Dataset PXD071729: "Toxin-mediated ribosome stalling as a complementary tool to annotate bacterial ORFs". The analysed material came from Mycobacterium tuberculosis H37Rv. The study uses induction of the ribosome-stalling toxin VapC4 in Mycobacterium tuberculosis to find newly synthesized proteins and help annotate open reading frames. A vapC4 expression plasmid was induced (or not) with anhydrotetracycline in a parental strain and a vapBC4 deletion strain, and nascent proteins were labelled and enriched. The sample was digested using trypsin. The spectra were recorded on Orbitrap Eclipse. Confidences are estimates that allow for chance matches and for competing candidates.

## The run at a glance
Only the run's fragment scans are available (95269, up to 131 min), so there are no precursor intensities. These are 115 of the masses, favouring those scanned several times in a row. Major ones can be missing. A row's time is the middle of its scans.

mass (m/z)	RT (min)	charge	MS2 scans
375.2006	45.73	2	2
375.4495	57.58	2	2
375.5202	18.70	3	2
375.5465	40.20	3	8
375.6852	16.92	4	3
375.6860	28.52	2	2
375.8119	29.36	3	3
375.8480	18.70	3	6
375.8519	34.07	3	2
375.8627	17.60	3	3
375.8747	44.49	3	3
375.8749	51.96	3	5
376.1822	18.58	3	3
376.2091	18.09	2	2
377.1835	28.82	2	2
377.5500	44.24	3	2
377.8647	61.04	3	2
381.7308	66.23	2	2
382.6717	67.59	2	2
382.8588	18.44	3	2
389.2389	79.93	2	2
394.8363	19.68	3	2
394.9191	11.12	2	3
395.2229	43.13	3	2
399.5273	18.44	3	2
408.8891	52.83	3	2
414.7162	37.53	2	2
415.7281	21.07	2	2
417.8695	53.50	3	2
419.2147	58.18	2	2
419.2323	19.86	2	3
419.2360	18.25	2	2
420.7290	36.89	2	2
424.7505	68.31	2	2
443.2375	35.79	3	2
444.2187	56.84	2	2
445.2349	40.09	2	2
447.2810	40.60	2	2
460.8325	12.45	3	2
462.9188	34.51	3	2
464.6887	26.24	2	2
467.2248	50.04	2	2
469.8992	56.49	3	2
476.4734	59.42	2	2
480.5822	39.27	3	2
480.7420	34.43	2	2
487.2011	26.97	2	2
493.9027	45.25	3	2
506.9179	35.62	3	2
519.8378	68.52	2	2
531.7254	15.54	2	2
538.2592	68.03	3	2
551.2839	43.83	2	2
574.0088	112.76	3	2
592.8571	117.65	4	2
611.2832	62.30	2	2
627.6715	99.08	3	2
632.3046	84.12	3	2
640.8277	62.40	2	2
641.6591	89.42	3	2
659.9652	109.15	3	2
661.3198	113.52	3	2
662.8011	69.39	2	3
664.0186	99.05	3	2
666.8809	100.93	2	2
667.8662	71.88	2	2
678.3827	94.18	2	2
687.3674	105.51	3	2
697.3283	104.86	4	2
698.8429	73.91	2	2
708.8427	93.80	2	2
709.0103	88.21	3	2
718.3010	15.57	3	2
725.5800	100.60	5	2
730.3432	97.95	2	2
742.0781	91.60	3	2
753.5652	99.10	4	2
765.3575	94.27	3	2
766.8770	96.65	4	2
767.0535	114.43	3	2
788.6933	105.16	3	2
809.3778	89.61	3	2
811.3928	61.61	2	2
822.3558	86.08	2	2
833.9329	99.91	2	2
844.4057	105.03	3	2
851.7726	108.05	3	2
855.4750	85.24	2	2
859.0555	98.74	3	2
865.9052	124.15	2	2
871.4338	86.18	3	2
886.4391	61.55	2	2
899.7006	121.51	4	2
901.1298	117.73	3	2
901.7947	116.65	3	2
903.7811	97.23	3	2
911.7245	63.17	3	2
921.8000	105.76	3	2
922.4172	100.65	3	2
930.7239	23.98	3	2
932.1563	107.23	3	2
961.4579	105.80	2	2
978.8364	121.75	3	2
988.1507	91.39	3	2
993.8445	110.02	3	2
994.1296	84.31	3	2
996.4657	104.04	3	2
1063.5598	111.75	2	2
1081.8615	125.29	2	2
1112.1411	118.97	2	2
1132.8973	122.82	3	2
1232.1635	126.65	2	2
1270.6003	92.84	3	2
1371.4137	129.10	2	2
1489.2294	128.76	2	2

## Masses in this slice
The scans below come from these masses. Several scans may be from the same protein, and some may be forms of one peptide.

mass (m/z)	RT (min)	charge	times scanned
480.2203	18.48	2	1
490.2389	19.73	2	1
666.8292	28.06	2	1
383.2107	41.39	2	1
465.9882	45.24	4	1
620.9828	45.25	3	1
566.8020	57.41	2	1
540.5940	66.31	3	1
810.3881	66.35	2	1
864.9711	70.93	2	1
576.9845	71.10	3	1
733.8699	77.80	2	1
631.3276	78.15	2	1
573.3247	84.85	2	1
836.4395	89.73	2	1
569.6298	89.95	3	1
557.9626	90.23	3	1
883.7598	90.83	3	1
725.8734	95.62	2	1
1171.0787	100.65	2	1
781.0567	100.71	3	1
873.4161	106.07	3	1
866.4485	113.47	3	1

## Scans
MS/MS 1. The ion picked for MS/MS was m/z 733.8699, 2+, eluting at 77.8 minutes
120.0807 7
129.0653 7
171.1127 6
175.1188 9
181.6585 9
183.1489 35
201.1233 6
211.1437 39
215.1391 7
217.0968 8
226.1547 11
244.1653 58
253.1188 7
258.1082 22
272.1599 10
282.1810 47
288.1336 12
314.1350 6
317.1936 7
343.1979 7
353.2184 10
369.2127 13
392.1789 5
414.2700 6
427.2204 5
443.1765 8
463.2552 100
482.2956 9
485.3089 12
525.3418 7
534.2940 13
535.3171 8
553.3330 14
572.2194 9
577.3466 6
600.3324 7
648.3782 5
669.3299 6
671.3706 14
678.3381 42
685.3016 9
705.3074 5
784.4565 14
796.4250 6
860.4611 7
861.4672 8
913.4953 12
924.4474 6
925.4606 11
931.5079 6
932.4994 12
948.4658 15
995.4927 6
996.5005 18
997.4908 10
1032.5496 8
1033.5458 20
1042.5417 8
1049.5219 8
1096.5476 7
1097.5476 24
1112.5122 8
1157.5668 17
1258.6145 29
Hits:
1) AGEITAEM(+15.99)AFIAAR - fairly confident
Fragment matches:
m/z 258.11: b3
m/z 175.12: y1
m/z 861.47: y8-CH4SO iso1
m/z 1032.55: y10-CH4SO
m/z 317.19: y3
m/z 120.08: F immonium
m/z 860.46: y8-CH4SO
m/z 129.07: b2
m/z 1096.55: y10
m/z 577.35: y5
m/z 924.45: y8
m/z 995.49: y9
m/z 648.38: y6

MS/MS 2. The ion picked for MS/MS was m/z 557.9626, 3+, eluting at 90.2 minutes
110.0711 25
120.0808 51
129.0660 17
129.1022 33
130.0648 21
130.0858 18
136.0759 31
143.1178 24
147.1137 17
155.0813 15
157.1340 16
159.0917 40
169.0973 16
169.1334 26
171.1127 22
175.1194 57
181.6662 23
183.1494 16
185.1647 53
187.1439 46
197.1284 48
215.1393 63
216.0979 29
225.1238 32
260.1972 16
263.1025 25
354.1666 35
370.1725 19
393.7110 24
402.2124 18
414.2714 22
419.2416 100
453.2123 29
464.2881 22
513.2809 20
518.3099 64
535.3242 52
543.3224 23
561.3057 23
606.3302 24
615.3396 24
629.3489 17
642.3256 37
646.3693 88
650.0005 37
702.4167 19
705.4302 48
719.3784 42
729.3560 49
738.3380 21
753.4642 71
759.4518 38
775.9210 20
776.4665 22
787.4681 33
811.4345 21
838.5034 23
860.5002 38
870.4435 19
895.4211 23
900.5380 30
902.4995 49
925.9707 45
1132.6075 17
Hits:
1) EIEAPGSGATLQVPFR - confident
Fragment matches:
m/z 419.24: y3
m/z 646.37: y5
m/z 518.31: y4
m/z 215.14: a2
m/z 175.12: y1
m/z 120.08: F immonium
m/z 759.45: y6
m/z 860.50: y7
m/z 354.17: b3-H2O
m/z 225.12: b2-H2O
m/z 615.34: y12(2+)
m/z 606.33: y12-H2O(2+)
m/z 895.42: b10-H2O
m/z 370.17: int. PGSGA
m/z 402.21: y3-NH3
m/z 1132.61: y11
Looks chimeric with: TNLGHTEAAAGIAGFIK/3 at m/z 557.63, with y1 147.11, b2 216.10, y2 260.20, y4 464.29, y5 535.32, y7 705.43, y8 776.47

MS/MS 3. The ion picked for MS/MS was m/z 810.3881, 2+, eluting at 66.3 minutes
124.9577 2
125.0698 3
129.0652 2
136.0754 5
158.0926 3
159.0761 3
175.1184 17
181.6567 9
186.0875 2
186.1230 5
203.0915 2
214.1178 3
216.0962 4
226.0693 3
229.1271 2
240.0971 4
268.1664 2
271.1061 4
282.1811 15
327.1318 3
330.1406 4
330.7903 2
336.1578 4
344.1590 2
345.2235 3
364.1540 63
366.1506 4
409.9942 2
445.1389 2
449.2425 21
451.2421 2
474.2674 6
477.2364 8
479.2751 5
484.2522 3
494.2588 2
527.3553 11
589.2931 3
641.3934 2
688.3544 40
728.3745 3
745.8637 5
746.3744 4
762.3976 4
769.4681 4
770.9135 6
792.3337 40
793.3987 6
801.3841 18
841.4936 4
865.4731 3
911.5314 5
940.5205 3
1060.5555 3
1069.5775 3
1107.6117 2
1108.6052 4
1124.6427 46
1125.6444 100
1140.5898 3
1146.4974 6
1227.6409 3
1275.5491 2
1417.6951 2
Hits:
1) EDMSAELVRDEVAR - confident
Fragment matches:
m/z 688.35: y12(2+)
m/z 801.38: prec-H2O(2+)
m/z 175.12: y1
m/z 474.27: y4
m/z 1146.50: b10
m/z 479.28: y8(2+)
m/z 745.86: y13(2+)
m/z 345.22: y3
m/z 1140.59: y10-NH3
m/z 1227.64: y11-NH3
m/z 589.29: y5
m/z 940.52: y8-NH3
m/z 728.37: y6-NH3
m/z 158.09: y1-NH3
m/z 1275.55: b11
m/z 229.13: y2-NH3
m/z 445.14: b4-H2O

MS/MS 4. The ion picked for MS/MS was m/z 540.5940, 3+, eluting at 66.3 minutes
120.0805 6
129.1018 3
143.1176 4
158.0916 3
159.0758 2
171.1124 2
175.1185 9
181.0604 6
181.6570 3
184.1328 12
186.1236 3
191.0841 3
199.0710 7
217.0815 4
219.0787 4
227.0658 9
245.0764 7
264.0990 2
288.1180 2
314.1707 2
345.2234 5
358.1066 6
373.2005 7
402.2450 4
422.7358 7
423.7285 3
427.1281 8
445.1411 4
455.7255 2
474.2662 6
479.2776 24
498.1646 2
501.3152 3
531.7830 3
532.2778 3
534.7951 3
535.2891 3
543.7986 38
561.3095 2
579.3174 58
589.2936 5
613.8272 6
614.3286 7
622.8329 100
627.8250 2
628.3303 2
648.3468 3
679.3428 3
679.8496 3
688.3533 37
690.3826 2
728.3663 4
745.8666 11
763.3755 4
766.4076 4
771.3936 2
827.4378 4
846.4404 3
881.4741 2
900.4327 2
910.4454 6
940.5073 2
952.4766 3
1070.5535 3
Same neutral mass as scan 3, in a different charge state and at about the same time. The peaks in common include that scan's y1, y3, y4, y5, y8(2+), y12(2+) and y13(2+).
Hits:
1) EDMSAELVRDEVAR - confident
Fragment matches:
m/z 622.83: y11(2+)
m/z 579.32: y10(2+)
m/z 543.80: y9(2+)
m/z 688.35: y12(2+)
m/z 479.28: y8(2+)
m/z 745.87: y13(2+)
m/z 175.12: y1
m/z 227.07: b2-H2O
m/z 373.20: y6(2+)
m/z 245.08: b2
m/z 422.74: y7(2+)
m/z 614.33: y11-H2O(2+) iso1
m/z 613.83: y11-H2O(2+)
m/z 358.11: b3-H2O
m/z 474.27: y4
m/z 589.29: y5
m/z 345.22: y3
m/z 143.12: int. VA-CO
m/z 217.08: a2
m/z 728.37: y6-NH3
m/z 445.14: b4-H2O
m/z 219.08: int. MS
m/z 827.44: y7-NH3
m/z 535.29: y9-NH3(2+)
m/z 534.80: y9-H2O(2+)
m/z 679.85: y12-H2O(2+) iso1
m/z 191.08: int. MS-CO
m/z 679.34: y12-H2O(2+)
m/z 158.09: y1-NH3
m/z 159.08: int. SA
m/z 171.11: int. VA
m/z 314.17: int. AEL
m/z 288.12: int. SAE

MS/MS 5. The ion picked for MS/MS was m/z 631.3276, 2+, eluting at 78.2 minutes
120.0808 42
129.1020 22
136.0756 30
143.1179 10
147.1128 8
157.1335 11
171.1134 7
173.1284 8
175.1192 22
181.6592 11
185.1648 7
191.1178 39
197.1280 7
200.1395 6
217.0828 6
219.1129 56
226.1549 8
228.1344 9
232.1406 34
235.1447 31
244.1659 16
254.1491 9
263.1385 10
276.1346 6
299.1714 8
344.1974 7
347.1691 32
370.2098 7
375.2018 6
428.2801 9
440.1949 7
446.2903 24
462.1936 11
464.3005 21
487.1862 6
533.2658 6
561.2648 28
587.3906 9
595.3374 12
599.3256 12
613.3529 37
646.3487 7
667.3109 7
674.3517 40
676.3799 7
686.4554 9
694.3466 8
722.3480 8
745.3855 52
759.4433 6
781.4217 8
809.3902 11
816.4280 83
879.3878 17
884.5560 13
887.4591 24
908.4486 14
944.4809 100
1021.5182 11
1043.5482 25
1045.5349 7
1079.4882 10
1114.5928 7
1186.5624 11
Hits:
1) FAVGAAALVDDGR - confident
Fragment matches:
m/z 944.48: y10
m/z 816.43: y8
m/z 219.11: b2
m/z 745.39: y7
m/z 120.08: F immonium
m/z 674.35: y6
m/z 191.12: a2
m/z 232.14: y2
m/z 347.17: y3
m/z 561.26: y5
m/z 1043.55: y11
m/z 887.46: y9
m/z 175.12: y1
m/z 462.19: y4
m/z 143.12: int. AV-CO
m/z 228.13: int. AVG
m/z 299.17: int. AVGA
m/z 1114.59: y12
m/z 171.11: int. AV
m/z 375.20: b4

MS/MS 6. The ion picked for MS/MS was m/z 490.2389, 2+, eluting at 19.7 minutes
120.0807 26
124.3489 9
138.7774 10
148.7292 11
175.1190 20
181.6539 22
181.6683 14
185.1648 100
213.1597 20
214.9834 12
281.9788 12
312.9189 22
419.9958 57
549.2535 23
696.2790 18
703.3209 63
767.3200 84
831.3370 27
Hits:
1) VIAM(+15.99)C(+57.02)NQK - fairly confident
Fragment matches:
m/z 185.16: a2
m/z 767.32: y6
m/z 703.32: y6-CH4SO
m/z 549.25: y4
m/z 213.16: b2
m/z 696.28: y5

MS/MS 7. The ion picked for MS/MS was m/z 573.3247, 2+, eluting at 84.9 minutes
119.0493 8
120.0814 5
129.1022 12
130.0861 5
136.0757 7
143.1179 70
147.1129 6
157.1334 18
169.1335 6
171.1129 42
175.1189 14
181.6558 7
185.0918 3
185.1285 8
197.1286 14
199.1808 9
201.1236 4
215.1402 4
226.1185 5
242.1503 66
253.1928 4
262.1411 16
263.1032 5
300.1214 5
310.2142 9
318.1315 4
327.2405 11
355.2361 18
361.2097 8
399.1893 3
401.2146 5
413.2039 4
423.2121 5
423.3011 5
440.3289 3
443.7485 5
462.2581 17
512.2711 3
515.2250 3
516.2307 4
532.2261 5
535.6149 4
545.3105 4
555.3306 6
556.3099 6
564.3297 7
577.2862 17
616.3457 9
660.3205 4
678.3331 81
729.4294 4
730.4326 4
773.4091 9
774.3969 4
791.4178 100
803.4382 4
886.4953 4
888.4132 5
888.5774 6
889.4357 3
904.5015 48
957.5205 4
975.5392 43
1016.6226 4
Hits:
1) GLALLTDTVDK - confident
Fragment matches:
m/z 791.42: y7
m/z 678.33: y6
m/z 143.12: a2
m/z 242.15: b3
m/z 904.50: y8
m/z 975.54: y9
m/z 171.11: b2
m/z 157.13: int. LA-CO
m/z 355.24: b4
m/z 462.26: y4
m/z 577.29: y5
m/z 262.14: y2
m/z 197.13: int. LT-H2O
m/z 129.10: y1-H2O
m/z 327.24: a4
m/z 773.41: y7-H2O
m/z 361.21: y3
m/z 185.13: int. LA
m/z 147.11: y1
m/z 300.12: int. TDT-H2O
m/z 130.09: y1-NH3
m/z 443.75: y8-H2O(2+)
m/z 660.32: y6-H2O
m/z 886.50: y8-H2O
m/z 957.52: y9-H2O
m/z 201.12: int. TV
m/z 215.14: int. LT
m/z 774.40: y7-NH3
m/z 318.13: int. TDT

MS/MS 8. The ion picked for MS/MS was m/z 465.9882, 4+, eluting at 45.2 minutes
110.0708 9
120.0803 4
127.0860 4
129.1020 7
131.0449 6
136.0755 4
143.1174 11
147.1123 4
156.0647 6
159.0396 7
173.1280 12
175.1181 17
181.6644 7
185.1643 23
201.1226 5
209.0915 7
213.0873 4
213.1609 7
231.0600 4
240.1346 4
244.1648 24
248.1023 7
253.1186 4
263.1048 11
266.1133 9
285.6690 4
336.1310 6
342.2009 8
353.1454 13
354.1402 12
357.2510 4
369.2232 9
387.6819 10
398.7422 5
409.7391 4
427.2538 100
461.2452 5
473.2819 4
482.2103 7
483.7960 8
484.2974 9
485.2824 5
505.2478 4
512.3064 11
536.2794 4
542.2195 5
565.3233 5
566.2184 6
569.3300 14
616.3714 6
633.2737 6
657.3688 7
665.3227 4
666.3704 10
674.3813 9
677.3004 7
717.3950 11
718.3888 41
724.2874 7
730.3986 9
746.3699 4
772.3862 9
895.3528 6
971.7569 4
Hits:
1) TDHPDTGNGIGLTGRPPR - confident
Fragment matches:
m/z 427.25: y8(2+)
m/z 175.12: y1
m/z 569.33: y11(2+)
m/z 354.14: b3
m/z 512.31: y10(2+)
m/z 666.37: y6-NH3
m/z 110.07: H immonium
m/z 369.22: y3
m/z 484.30: y9(2+) iso1
m/z 342.20: y6(2+)
m/z 483.80: y9(2+)
m/z 724.29: b7
m/z 336.13: b3-H2O
m/z 895.35: b9
m/z 566.22: b5
m/z 565.32: y5-NH3
m/z 398.74: y7(2+)
m/z 542.22: int. PDTGNG

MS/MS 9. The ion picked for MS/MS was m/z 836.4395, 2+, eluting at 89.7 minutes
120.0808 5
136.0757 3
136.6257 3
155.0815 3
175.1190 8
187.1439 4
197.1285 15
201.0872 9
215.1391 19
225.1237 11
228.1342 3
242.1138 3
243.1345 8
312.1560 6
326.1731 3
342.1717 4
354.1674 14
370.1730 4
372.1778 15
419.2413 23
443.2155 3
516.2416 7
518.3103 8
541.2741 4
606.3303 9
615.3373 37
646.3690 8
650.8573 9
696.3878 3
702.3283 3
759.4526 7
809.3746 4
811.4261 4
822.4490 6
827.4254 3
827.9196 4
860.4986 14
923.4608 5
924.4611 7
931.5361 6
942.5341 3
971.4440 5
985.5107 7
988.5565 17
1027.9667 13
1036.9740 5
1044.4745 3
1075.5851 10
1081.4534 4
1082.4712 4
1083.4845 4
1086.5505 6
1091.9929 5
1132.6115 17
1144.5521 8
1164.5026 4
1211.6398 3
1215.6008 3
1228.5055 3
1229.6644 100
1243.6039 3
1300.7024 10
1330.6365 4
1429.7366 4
Same neutral mass as scan 2, in a different charge state and at about the same time. Recurring here: scan 2's y1, y3, y4, y5, y6, y7, y11 and y12(2+).
Hits:
1) EIEAPGSGATLQVPFR - confident
Fragment matches:
m/z 1229.66: y12
m/z 615.34: y12(2+)
m/z 419.24: y3
m/z 215.14: a2
m/z 988.56: y9
m/z 1132.61: y11
m/z 197.13: int. VP
m/z 372.18: b3
m/z 354.17: b3-H2O
m/z 860.50: y7
m/z 225.12: b2-H2O
m/z 1300.70: y13
m/z 1075.59: y10
m/z 606.33: y12-H2O(2+)
m/z 201.09: int. EA
m/z 650.86: y13(2+)
m/z 646.37: y5
m/z 243.13: b2
m/z 518.31: y4
m/z 175.12: y1
m/z 759.45: y6
m/z 931.54: y8
m/z 120.08: F immonium
m/z 827.92: prec-NH3(2+)
m/z 1429.74: y14
m/z 370.17: int. PGSGA
m/z 443.22: b4
m/z 155.08: int. PG
m/z 242.11: int. PGS
m/z 228.13: int. QV
Looks chimeric with: QTIDETYGSLGGYLR/2 at m/z 836.91, with y8 822.45, y9 985.51, y11 1215.60, y12 1330.64

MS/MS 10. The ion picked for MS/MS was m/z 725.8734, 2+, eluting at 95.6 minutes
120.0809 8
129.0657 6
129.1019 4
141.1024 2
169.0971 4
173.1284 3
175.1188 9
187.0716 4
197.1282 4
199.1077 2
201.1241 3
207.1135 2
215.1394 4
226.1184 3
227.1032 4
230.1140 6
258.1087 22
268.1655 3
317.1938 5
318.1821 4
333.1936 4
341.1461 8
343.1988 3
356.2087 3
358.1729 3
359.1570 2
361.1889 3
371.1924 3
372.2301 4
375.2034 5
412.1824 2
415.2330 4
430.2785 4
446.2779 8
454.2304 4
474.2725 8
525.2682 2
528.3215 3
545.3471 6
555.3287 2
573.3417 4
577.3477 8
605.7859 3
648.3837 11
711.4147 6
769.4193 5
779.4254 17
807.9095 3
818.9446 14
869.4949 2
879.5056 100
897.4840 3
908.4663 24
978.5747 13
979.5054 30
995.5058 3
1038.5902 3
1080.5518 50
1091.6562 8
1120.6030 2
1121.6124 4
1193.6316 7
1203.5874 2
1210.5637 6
Against scan 1, this peptide measures about 15.99 Da lighter. The peaks in common include scan 1's b2, b3, y1, y3, y5 and y6. Moved by the same mass: scan 1's y8 to 908.47, y9 to 979.51, y10 to 1080.55.
Hits:
1) AGEITAEMAFIAAR - confident
Fragment matches:
m/z 1080.55: y10
m/z 979.51: y9
m/z 908.47: y8
m/z 258.11: b3
m/z 779.43: y7
m/z 648.38: y6
m/z 175.12: y1
m/z 120.08: F immonium
m/z 577.35: y5
m/z 1193.63: y11
m/z 129.07: b2
m/z 230.11: a3
m/z 317.19: y3
m/z 187.07: int. GE
m/z 430.28: y4
m/z 197.13: int. IT-H2O
m/z 215.14: int. IT
m/z 454.23: b5-H2O
m/z 343.20: a4
m/z 371.19: b4
m/z 525.27: b6-H2O

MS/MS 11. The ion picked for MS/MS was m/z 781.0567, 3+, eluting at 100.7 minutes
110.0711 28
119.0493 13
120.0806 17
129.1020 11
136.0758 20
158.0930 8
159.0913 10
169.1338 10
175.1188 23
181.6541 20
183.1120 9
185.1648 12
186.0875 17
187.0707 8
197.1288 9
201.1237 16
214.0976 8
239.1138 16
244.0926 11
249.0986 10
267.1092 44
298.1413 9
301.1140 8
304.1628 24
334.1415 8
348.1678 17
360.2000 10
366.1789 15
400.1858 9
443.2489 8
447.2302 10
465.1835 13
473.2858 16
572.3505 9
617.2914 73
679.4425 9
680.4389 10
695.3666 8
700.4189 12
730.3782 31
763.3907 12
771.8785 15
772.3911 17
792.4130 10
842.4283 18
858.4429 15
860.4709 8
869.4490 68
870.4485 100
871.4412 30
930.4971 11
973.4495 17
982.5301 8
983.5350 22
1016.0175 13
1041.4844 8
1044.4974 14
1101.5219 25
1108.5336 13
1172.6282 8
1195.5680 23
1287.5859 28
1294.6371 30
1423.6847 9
Hits:
1) NADVLSLELVGEGADQLPTDER - confident
Fragment matches:
m/z 617.29: y5
m/z 730.38: y6
m/z 871.44: y16(2+)
m/z 1287.59: y12
m/z 1101.52: y10
m/z 304.16: y2
m/z 175.12: y1
m/z 842.43: b8
m/z 973.45: y8
m/z 186.09: b2
m/z 858.44: y7
m/z 1044.50: y9
m/z 244.09: int. GEG
m/z 400.19: b4
m/z 443.25: int. LSLE
m/z 301.11: b3
m/z 158.09: a2
m/z 695.37: b7-H2O
Looks chimeric with: MDFALLPPEVNSAR/2 at m/z 780.40, with y4 447.23, b4 465.18, y8 869.45, y9 982.53

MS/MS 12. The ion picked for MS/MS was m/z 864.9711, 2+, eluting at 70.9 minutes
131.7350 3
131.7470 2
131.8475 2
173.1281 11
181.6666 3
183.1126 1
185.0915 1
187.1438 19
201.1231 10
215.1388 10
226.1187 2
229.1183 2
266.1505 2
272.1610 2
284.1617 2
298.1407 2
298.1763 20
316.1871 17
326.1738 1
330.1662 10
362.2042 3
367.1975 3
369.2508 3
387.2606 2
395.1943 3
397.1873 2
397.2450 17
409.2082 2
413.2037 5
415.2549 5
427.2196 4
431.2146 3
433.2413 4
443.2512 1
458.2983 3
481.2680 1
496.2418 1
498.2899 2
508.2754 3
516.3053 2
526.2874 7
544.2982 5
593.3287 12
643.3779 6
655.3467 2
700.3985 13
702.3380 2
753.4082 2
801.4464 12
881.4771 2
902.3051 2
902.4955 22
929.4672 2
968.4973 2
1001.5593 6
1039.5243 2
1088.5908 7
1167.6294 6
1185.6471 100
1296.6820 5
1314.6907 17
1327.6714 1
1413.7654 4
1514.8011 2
Hits:
1) TITVEPSVTTGPIAGSAK - confident
Fragment matches:
m/z 1185.65: y13
m/z 902.50: y10
m/z 298.18: b3-H2O
m/z 187.14: a2
m/z 316.19: b3
m/z 1314.69: y14
m/z 397.25: b4-H2O
m/z 700.40: y8
m/z 801.45: y9
m/z 593.33: y13(2+)
m/z 330.17: int. TVE
m/z 215.14: b2
m/z 201.12: y2-NH3
m/z 526.29: b5-H2O
m/z 1088.59: y12
m/z 1001.56: y11
m/z 643.38: y7
m/z 1167.63: y13-H2O
m/z 415.25: b4
m/z 544.30: b5
m/z 413.20: int. VEPS
m/z 1413.77: y15
m/z 427.22: int. TVEP
m/z 433.24: y5
m/z 362.20: y4
m/z 266.15: int. PSV-H2O
m/z 1514.80: y16
m/z 284.16: int. PSV
m/z 516.31: a5
m/z 387.26: a4
m/z 229.12: int. VE
m/z 185.09: int. PS
m/z 326.17: int. VEP
m/z 443.25: int. ITVE

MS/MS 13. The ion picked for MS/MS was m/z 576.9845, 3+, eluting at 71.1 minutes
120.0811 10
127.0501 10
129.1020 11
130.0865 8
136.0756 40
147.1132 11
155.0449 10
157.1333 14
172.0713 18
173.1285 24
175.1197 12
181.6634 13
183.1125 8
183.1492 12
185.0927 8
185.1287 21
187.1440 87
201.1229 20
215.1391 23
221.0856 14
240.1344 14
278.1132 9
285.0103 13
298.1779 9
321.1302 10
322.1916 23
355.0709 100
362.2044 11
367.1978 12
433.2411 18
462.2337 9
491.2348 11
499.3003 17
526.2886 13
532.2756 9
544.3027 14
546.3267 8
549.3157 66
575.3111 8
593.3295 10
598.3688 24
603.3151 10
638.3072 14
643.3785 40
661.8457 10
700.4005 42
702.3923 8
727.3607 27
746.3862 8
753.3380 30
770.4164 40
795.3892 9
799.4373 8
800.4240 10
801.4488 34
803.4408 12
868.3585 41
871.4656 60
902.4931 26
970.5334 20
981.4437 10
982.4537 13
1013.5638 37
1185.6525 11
The same neutral mass as scan 12, in a different charge state and at about the same time. Recurring here: that scan's y4, y5, y7, y8, y9, y10, y13 and y13(2+).
Hits:
1) TITVEPSVTTGPIAGSAK - confident
Fragment matches:
m/z 187.14: a2
m/z 700.40: y8
m/z 643.38: y7
m/z 801.45: y9
m/z 902.49: y10
m/z 322.19: y7(2+)
m/z 215.14: b2
m/z 201.12: y2-NH3
m/z 433.24: y5
m/z 544.30: b5
m/z 526.29: b5-H2O
m/z 129.10: y1-H2O
m/z 147.11: y1
m/z 1185.65: y13
m/z 362.20: y4
m/z 593.33: y13(2+)
m/z 298.18: b3-H2O
m/z 546.33: y6
m/z 130.09: y1-NH3
Looks chimeric with: LAVTGDVPNLR/2 at m/z 577.83, with y1 175.12, b2 185.13, y4 499.30, y5 598.37, y7 770.42, y8 871.47, y9 970.53

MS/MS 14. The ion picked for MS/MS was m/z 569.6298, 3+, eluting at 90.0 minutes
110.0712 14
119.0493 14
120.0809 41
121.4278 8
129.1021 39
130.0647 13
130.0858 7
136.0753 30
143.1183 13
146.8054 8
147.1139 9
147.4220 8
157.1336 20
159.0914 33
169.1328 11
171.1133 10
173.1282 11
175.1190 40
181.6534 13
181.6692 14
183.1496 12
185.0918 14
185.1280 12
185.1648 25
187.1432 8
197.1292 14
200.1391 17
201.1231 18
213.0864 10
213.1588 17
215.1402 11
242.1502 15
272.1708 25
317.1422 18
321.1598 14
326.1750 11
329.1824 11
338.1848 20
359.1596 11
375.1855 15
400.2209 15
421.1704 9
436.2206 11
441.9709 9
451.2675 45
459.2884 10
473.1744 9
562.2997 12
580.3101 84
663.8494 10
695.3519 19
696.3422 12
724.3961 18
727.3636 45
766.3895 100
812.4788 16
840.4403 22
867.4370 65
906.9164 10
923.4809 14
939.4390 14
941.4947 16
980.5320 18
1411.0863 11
Hits:
1) VKGDPTELTWEIYR - confident
Fragment matches:
m/z 766.39: y5
m/z 580.31: y4
m/z 867.44: y6
m/z 727.36: b7
m/z 451.27: y3
m/z 175.12: y1
m/z 159.09: W immonium
m/z 136.08: Y immonium
m/z 840.44: b8
m/z 338.18: y2
m/z 941.49: b9
m/z 375.19: y5-NH3(2+)
m/z 400.22: b4
m/z 185.09: int. DP-CO
m/z 321.16: y2-NH3
m/z 923.48: b9-H2O
m/z 197.13: int. LT-H2O
m/z 562.30: y4-H2O
m/z 215.14: int. LT
m/z 213.09: int. DP
m/z 187.14: int. LT-CO

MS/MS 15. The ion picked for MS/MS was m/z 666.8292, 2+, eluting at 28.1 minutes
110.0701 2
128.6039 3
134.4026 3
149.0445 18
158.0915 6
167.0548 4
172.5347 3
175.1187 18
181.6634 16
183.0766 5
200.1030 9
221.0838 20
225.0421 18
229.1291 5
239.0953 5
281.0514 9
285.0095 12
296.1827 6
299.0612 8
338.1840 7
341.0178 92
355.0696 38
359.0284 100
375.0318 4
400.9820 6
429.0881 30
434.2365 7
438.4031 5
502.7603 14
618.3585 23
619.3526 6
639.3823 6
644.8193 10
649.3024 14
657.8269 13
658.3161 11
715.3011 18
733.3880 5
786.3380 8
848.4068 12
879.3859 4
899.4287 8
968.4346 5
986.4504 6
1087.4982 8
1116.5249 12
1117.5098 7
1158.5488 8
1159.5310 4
Hits:
1) AQERDDALSTAR - confident
Fragment matches:
m/z 618.36: y6
m/z 175.12: y1
m/z 715.30: b6
m/z 502.76: y9(2+)
m/z 657.83: prec-H2O(2+)
m/z 1116.52: y10-NH3
m/z 848.41: y8
m/z 658.32: prec-NH3(2+)
m/z 200.10: b2
m/z 786.34: b7
m/z 899.43: b8
m/z 1087.50: b10
m/z 1158.55: b11
m/z 434.24: y4
m/z 158.09: y1-NH3
m/z 986.45: b9
m/z 733.39: y7
m/z 183.08: b2-NH3
m/z 229.13: y2-NH3
m/z 968.43: b9-H2O

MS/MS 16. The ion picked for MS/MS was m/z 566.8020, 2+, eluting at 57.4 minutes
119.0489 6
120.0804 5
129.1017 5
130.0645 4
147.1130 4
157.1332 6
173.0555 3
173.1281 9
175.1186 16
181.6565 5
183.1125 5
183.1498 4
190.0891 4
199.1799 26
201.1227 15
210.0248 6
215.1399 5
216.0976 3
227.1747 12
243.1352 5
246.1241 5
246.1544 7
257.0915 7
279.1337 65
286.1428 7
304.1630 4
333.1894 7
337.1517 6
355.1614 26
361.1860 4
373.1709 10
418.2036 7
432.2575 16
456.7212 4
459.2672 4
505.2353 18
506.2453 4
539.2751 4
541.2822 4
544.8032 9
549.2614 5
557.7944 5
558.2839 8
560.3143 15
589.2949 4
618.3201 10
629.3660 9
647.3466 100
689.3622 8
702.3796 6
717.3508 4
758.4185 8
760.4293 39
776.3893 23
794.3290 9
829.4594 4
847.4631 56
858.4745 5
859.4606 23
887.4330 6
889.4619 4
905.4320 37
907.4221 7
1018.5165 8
Hits:
1) GDLSISQVSAR - confident
Fragment matches:
m/z 647.35: y6
m/z 847.46: y8
m/z 760.43: y7
m/z 355.16: b4-H2O
m/z 175.12: y1
m/z 432.26: y4
m/z 201.12: int. LS
m/z 560.31: y5
m/z 373.17: b4
m/z 173.13: int. LS-CO
m/z 558.28: prec-NH3(2+)
m/z 246.15: y2
m/z 286.14: b3
m/z 333.19: y3
m/z 183.11: int. LS-H2O
m/z 557.79: prec-H2O(2+)
m/z 829.46: y8-H2O
m/z 216.10: int. SQ
m/z 173.06: b2

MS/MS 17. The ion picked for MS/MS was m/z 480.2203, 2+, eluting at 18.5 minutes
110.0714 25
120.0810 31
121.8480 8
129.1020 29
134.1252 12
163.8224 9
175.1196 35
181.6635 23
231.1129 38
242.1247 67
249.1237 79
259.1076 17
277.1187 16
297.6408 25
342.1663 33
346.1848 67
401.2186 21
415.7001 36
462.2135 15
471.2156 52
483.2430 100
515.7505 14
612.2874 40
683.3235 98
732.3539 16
Hits:
1) EFAEHGNR - confident
Fragment matches:
m/z 483.24: y4
m/z 683.32: y6
m/z 249.12: a2
m/z 242.12: y4(2+)
m/z 346.18: y3
m/z 471.22: prec-H2O(2+)
m/z 612.29: y5
m/z 415.70: y7(2+)
m/z 175.12: y1
m/z 342.17: y6(2+)
m/z 120.08: F immonium
m/z 297.64: y5-H2O(2+)
m/z 110.07: H immonium
m/z 259.11: b2-H2O
m/z 277.12: b2

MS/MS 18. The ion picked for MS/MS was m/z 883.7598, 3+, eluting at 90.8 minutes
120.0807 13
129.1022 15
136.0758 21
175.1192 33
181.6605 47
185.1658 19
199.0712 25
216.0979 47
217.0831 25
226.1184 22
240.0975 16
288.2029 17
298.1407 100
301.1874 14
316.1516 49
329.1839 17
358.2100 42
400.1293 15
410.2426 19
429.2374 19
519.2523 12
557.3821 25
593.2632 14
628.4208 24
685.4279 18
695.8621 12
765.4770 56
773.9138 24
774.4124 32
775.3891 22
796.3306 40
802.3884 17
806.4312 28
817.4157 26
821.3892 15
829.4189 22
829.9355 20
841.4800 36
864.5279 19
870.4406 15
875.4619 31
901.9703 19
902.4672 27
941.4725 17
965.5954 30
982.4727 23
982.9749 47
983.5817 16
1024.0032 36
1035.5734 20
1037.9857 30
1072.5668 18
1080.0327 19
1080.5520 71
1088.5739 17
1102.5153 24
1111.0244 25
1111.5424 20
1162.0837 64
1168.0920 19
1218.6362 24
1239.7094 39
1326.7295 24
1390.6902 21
Hits:
1) DTVIEQC(+57.02)EQGVDYM(+15.99)TVHAGVLLR - confident
Fragment matches:
m/z 298.14: b3-H2O
m/z 765.48: y7
m/z 316.15: b3
m/z 982.97: y17(2+) iso1
m/z 175.12: y1
m/z 774.41: y14(2+) iso1
m/z 965.60: y9
m/z 1037.99: y18-NH3(2+)
m/z 902.47: y16(2+)
m/z 1111.02: y19(2+)
m/z 557.38: y5
m/z 199.07: b2-H2O
m/z 217.08: b2
m/z 1326.73: y12-CH4SO
m/z 773.91: y14(2+)
m/z 628.42: y6
m/z 1102.52: y19-NH3(2+)
m/z 982.47: y17(2+)
m/z 829.42: y15-NH3(2+)
m/z 136.08: Y immonium
m/z 1390.69: y12
m/z 429.24: b4
m/z 864.53: y8
m/z 288.20: y2
m/z 695.86: y12(2+)

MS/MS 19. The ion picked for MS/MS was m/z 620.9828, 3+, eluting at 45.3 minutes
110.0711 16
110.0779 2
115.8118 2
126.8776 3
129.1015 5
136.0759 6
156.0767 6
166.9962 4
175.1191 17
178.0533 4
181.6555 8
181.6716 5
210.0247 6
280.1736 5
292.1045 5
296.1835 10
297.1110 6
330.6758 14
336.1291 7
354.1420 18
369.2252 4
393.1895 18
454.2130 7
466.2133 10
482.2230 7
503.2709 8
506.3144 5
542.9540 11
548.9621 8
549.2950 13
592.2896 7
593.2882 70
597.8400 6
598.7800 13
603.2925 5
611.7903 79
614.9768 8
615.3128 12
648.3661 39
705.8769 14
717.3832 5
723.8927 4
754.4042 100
Same neutral mass as scan 8, at another charge and at about the same time. The peaks in common include that scan's b3, y1 and y3.
Hits:
1) TDHPDTGNGIGLTGRPPR - fairly confident
Fragment matches:
m/z 754.40: y15(2+)
m/z 648.37: y13(2+)
m/z 354.14: b3
m/z 175.12: y1
m/z 110.07: H immonium
m/z 705.88: y14(2+)
m/z 549.30: y16(3+) iso1
m/z 615.31: prec-NH3(3+)
m/z 503.27: y15(3+)
m/z 614.98: prec-H2O(3+)
m/z 548.96: y16(3+)
m/z 336.13: b3-H2O
m/z 597.84: y12(2+)
m/z 369.23: y3

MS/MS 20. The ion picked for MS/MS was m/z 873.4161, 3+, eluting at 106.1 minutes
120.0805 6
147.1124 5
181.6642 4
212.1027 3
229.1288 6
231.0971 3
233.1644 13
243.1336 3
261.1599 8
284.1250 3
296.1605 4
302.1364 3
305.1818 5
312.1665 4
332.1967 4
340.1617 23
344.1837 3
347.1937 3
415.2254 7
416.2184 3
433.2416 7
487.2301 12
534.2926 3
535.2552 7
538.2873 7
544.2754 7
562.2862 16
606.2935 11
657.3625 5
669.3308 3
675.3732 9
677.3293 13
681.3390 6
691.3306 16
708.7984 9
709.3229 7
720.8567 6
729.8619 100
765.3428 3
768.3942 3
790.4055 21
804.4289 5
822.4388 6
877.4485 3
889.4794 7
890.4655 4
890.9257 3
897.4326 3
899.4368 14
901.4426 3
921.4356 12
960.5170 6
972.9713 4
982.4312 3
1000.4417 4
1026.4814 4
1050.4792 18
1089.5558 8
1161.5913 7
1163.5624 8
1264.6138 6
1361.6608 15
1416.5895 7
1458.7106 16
Hits:
1) EYAAEHGLETEADIEAVLAAGMAEK - confident
Fragment matches:
m/z 790.41: y8
m/z 677.33: y7
m/z 606.29: y6
m/z 708.80: b13(2+)
m/z 1089.56: y11
m/z 1163.56: y23(2+)
m/z 1416.59: b13
m/z 535.26: y5
m/z 889.48: y9
m/z 960.52: y10
m/z 147.11: y1
m/z 1000.44: b9
m/z 302.14: int. TEA
m/z 347.19: y3
m/z 982.43: b9-H2O
m/z 765.34: b14(2+)
m/z 284.13: int. TEA-H2O
m/z 344.18: int. LET
Looks chimeric with: FIATEIFPGGQPPTIEMVEEQSAK/3 at m/z 873.77, with b2 261.16, y3 305.18, b3 332.20, b4 433.24, b5 562.29, b6 675.37, b7 822.44, y8 921.44, y9 1050.48, b11 1161.59, y11 1264.61, y12 1361.66, y13 1458.71

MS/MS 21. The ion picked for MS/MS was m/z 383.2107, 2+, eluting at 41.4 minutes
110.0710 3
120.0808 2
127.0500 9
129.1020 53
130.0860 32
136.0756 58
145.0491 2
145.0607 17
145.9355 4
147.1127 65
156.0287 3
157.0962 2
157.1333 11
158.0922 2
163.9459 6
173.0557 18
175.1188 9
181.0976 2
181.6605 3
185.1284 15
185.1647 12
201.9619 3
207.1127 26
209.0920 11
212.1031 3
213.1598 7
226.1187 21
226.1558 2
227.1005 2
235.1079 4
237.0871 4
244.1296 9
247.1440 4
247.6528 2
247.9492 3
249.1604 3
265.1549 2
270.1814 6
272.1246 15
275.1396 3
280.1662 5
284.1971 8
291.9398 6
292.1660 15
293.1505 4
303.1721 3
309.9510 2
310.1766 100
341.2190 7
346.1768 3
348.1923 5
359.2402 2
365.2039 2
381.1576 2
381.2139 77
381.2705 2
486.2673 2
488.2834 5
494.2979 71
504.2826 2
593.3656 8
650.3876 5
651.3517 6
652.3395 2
Hits:
1) DGVIAYK - confident
Fragment matches:
m/z 310.18: y2
m/z 381.21: y3
m/z 494.30: y4
m/z 147.11: y1
m/z 136.08: Y immonium
m/z 129.10: y1-H2O
m/z 130.09: y1-NH3
m/z 207.11: int. AY-CO
m/z 173.06: b2
m/z 145.06: a2
m/z 185.13: int. IA
m/z 292.17: y2-H2O
m/z 272.12: b3
m/z 185.16: int. VI-CO
m/z 157.13: int. IA-CO
m/z 244.13: a3
m/z 593.37: y5
m/z 284.20: int. VIA
m/z 213.16: int. VI
m/z 341.22: int. GVIA
m/z 270.18: int. GVI
m/z 650.39: y6
m/z 348.19: int. IAY
m/z 293.15: y2-NH3
m/z 235.11: int. AY
m/z 247.65: y4(2+)
m/z 157.10: int. GV

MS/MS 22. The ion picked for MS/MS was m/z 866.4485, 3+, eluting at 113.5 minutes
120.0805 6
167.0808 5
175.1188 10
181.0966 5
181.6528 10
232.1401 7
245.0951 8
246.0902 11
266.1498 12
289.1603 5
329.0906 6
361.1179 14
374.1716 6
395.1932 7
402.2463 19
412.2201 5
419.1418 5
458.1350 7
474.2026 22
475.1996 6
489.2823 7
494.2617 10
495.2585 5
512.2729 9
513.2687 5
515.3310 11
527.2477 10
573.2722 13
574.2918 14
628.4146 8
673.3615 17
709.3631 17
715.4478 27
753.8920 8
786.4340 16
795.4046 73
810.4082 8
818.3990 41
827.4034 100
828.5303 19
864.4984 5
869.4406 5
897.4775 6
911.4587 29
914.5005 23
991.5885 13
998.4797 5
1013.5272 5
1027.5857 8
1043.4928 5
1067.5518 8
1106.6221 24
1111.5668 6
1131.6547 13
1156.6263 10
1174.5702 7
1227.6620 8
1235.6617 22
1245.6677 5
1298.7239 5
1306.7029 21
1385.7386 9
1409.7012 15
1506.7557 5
Hits:
1) NMDLVPSNIDLSAAEIQLVNEVGR - confident
Fragment matches:
m/z 914.50: y8
m/z 474.20: b4
m/z 673.36: y6
m/z 786.43: y7
m/z 574.29: y5
m/z 361.12: b3
m/z 573.27: b5
m/z 246.09: b2
m/z 527.25: int. PSNID
m/z 1156.63: y10
m/z 175.12: y1
m/z 1385.74: y13
m/z 1227.66: y11
m/z 1027.59: y9
m/z 232.14: y2
m/z 897.48: y8-NH3
m/z 412.22: int. PSNI
m/z 1298.72: y12

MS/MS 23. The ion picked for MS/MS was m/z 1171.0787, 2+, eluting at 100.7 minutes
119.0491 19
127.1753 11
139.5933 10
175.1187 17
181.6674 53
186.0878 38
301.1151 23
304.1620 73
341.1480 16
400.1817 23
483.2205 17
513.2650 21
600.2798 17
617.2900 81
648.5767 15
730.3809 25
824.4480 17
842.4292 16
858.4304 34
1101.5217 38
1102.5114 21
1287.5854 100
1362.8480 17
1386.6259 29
The same neutral mass as scan 11, in a different charge state and at about the same time. Recurring here: scan 11's b8, y1, y2, y5, y6, y7, y10 and y12.
Hits:
1) NADVLSLELVGEGADQLPTDER - confident
Fragment matches:
m/z 1287.59: y12
m/z 617.29: y5
m/z 304.16: y2
m/z 1101.52: y10
m/z 186.09: b2
m/z 858.43: y7
m/z 730.38: y6
m/z 400.18: b4
m/z 301.12: b3
m/z 513.27: b5
m/z 175.12: y1
m/z 842.43: b8

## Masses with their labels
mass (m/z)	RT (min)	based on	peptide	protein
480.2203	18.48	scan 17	EFAEHGNR	thiC
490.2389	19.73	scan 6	VIAM(+15.99)C(+57.02)NQK	Rv1708
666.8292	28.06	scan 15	AQERDDALSTAR	thiC
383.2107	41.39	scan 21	DGVIAYK	thiC
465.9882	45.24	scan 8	TDHPDTGNGIGLTGRPPR	Rv1708
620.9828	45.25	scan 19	TDHPDTGNGIGLTGRPPR	Rv1708
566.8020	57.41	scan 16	GDLSISQVSAR	Conserved protein (O53619)
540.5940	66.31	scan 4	EDMSAELVRDEVAR	thiC
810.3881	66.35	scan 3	EDMSAELVRDEVAR	thiC
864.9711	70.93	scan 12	TITVEPSVTTGPIAGSAK	thiC
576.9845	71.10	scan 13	TITVEPSVTTGPIAGSAK	thiC
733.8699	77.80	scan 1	AGEITAEM(+15.99)AFIAAR	thiC
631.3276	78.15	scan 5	FAVGAAALVDDGR	cdd
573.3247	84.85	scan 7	GLALLTDTVDK	Rv1708
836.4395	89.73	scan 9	EIEAPGSGATLQVPFR	thiC
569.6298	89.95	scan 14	VKGDPTELTWEIYR	thiC
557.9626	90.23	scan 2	EIEAPGSGATLQVPFR	thiC
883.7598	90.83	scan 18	DTVIEQC(+57.02)EQGVDYM(+15.99)TVHAGVLLR	thiC
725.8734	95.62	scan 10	AGEITAEMAFIAAR	thiC
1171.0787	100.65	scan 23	NADVLSLELVGEGADQLPTDER	ispE
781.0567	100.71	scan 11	NADVLSLELVGEGADQLPTDER	ispE
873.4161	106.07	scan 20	EYAAEHGLETEADIEAVLAAGMAEK	thiC
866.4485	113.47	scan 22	NMDLVPSNIDLSAAEIQLVNEVGR	Rv1708

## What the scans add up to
- Scans 1, 2, 3, 4, 9, 10, 12, 13, 14, 15, 17, 18, 20 and 21: 10 peptides of Phosphomethylpyrimidine synthase (thiC, P9WG79). These scans cover residues 2-19, 23-38, 89-116, 210-246, 419-425, 440-451, 506-530 and 533-540 of its 547 residues.
- Scans 6, 7, 8, 19 and 22: 4 peptides of Uncharacterized protein Rv1708 (Rv1708, P9WLT1). These scans cover residues 33-50, 66-73, 144-167 and 220-230 of its 318 residues.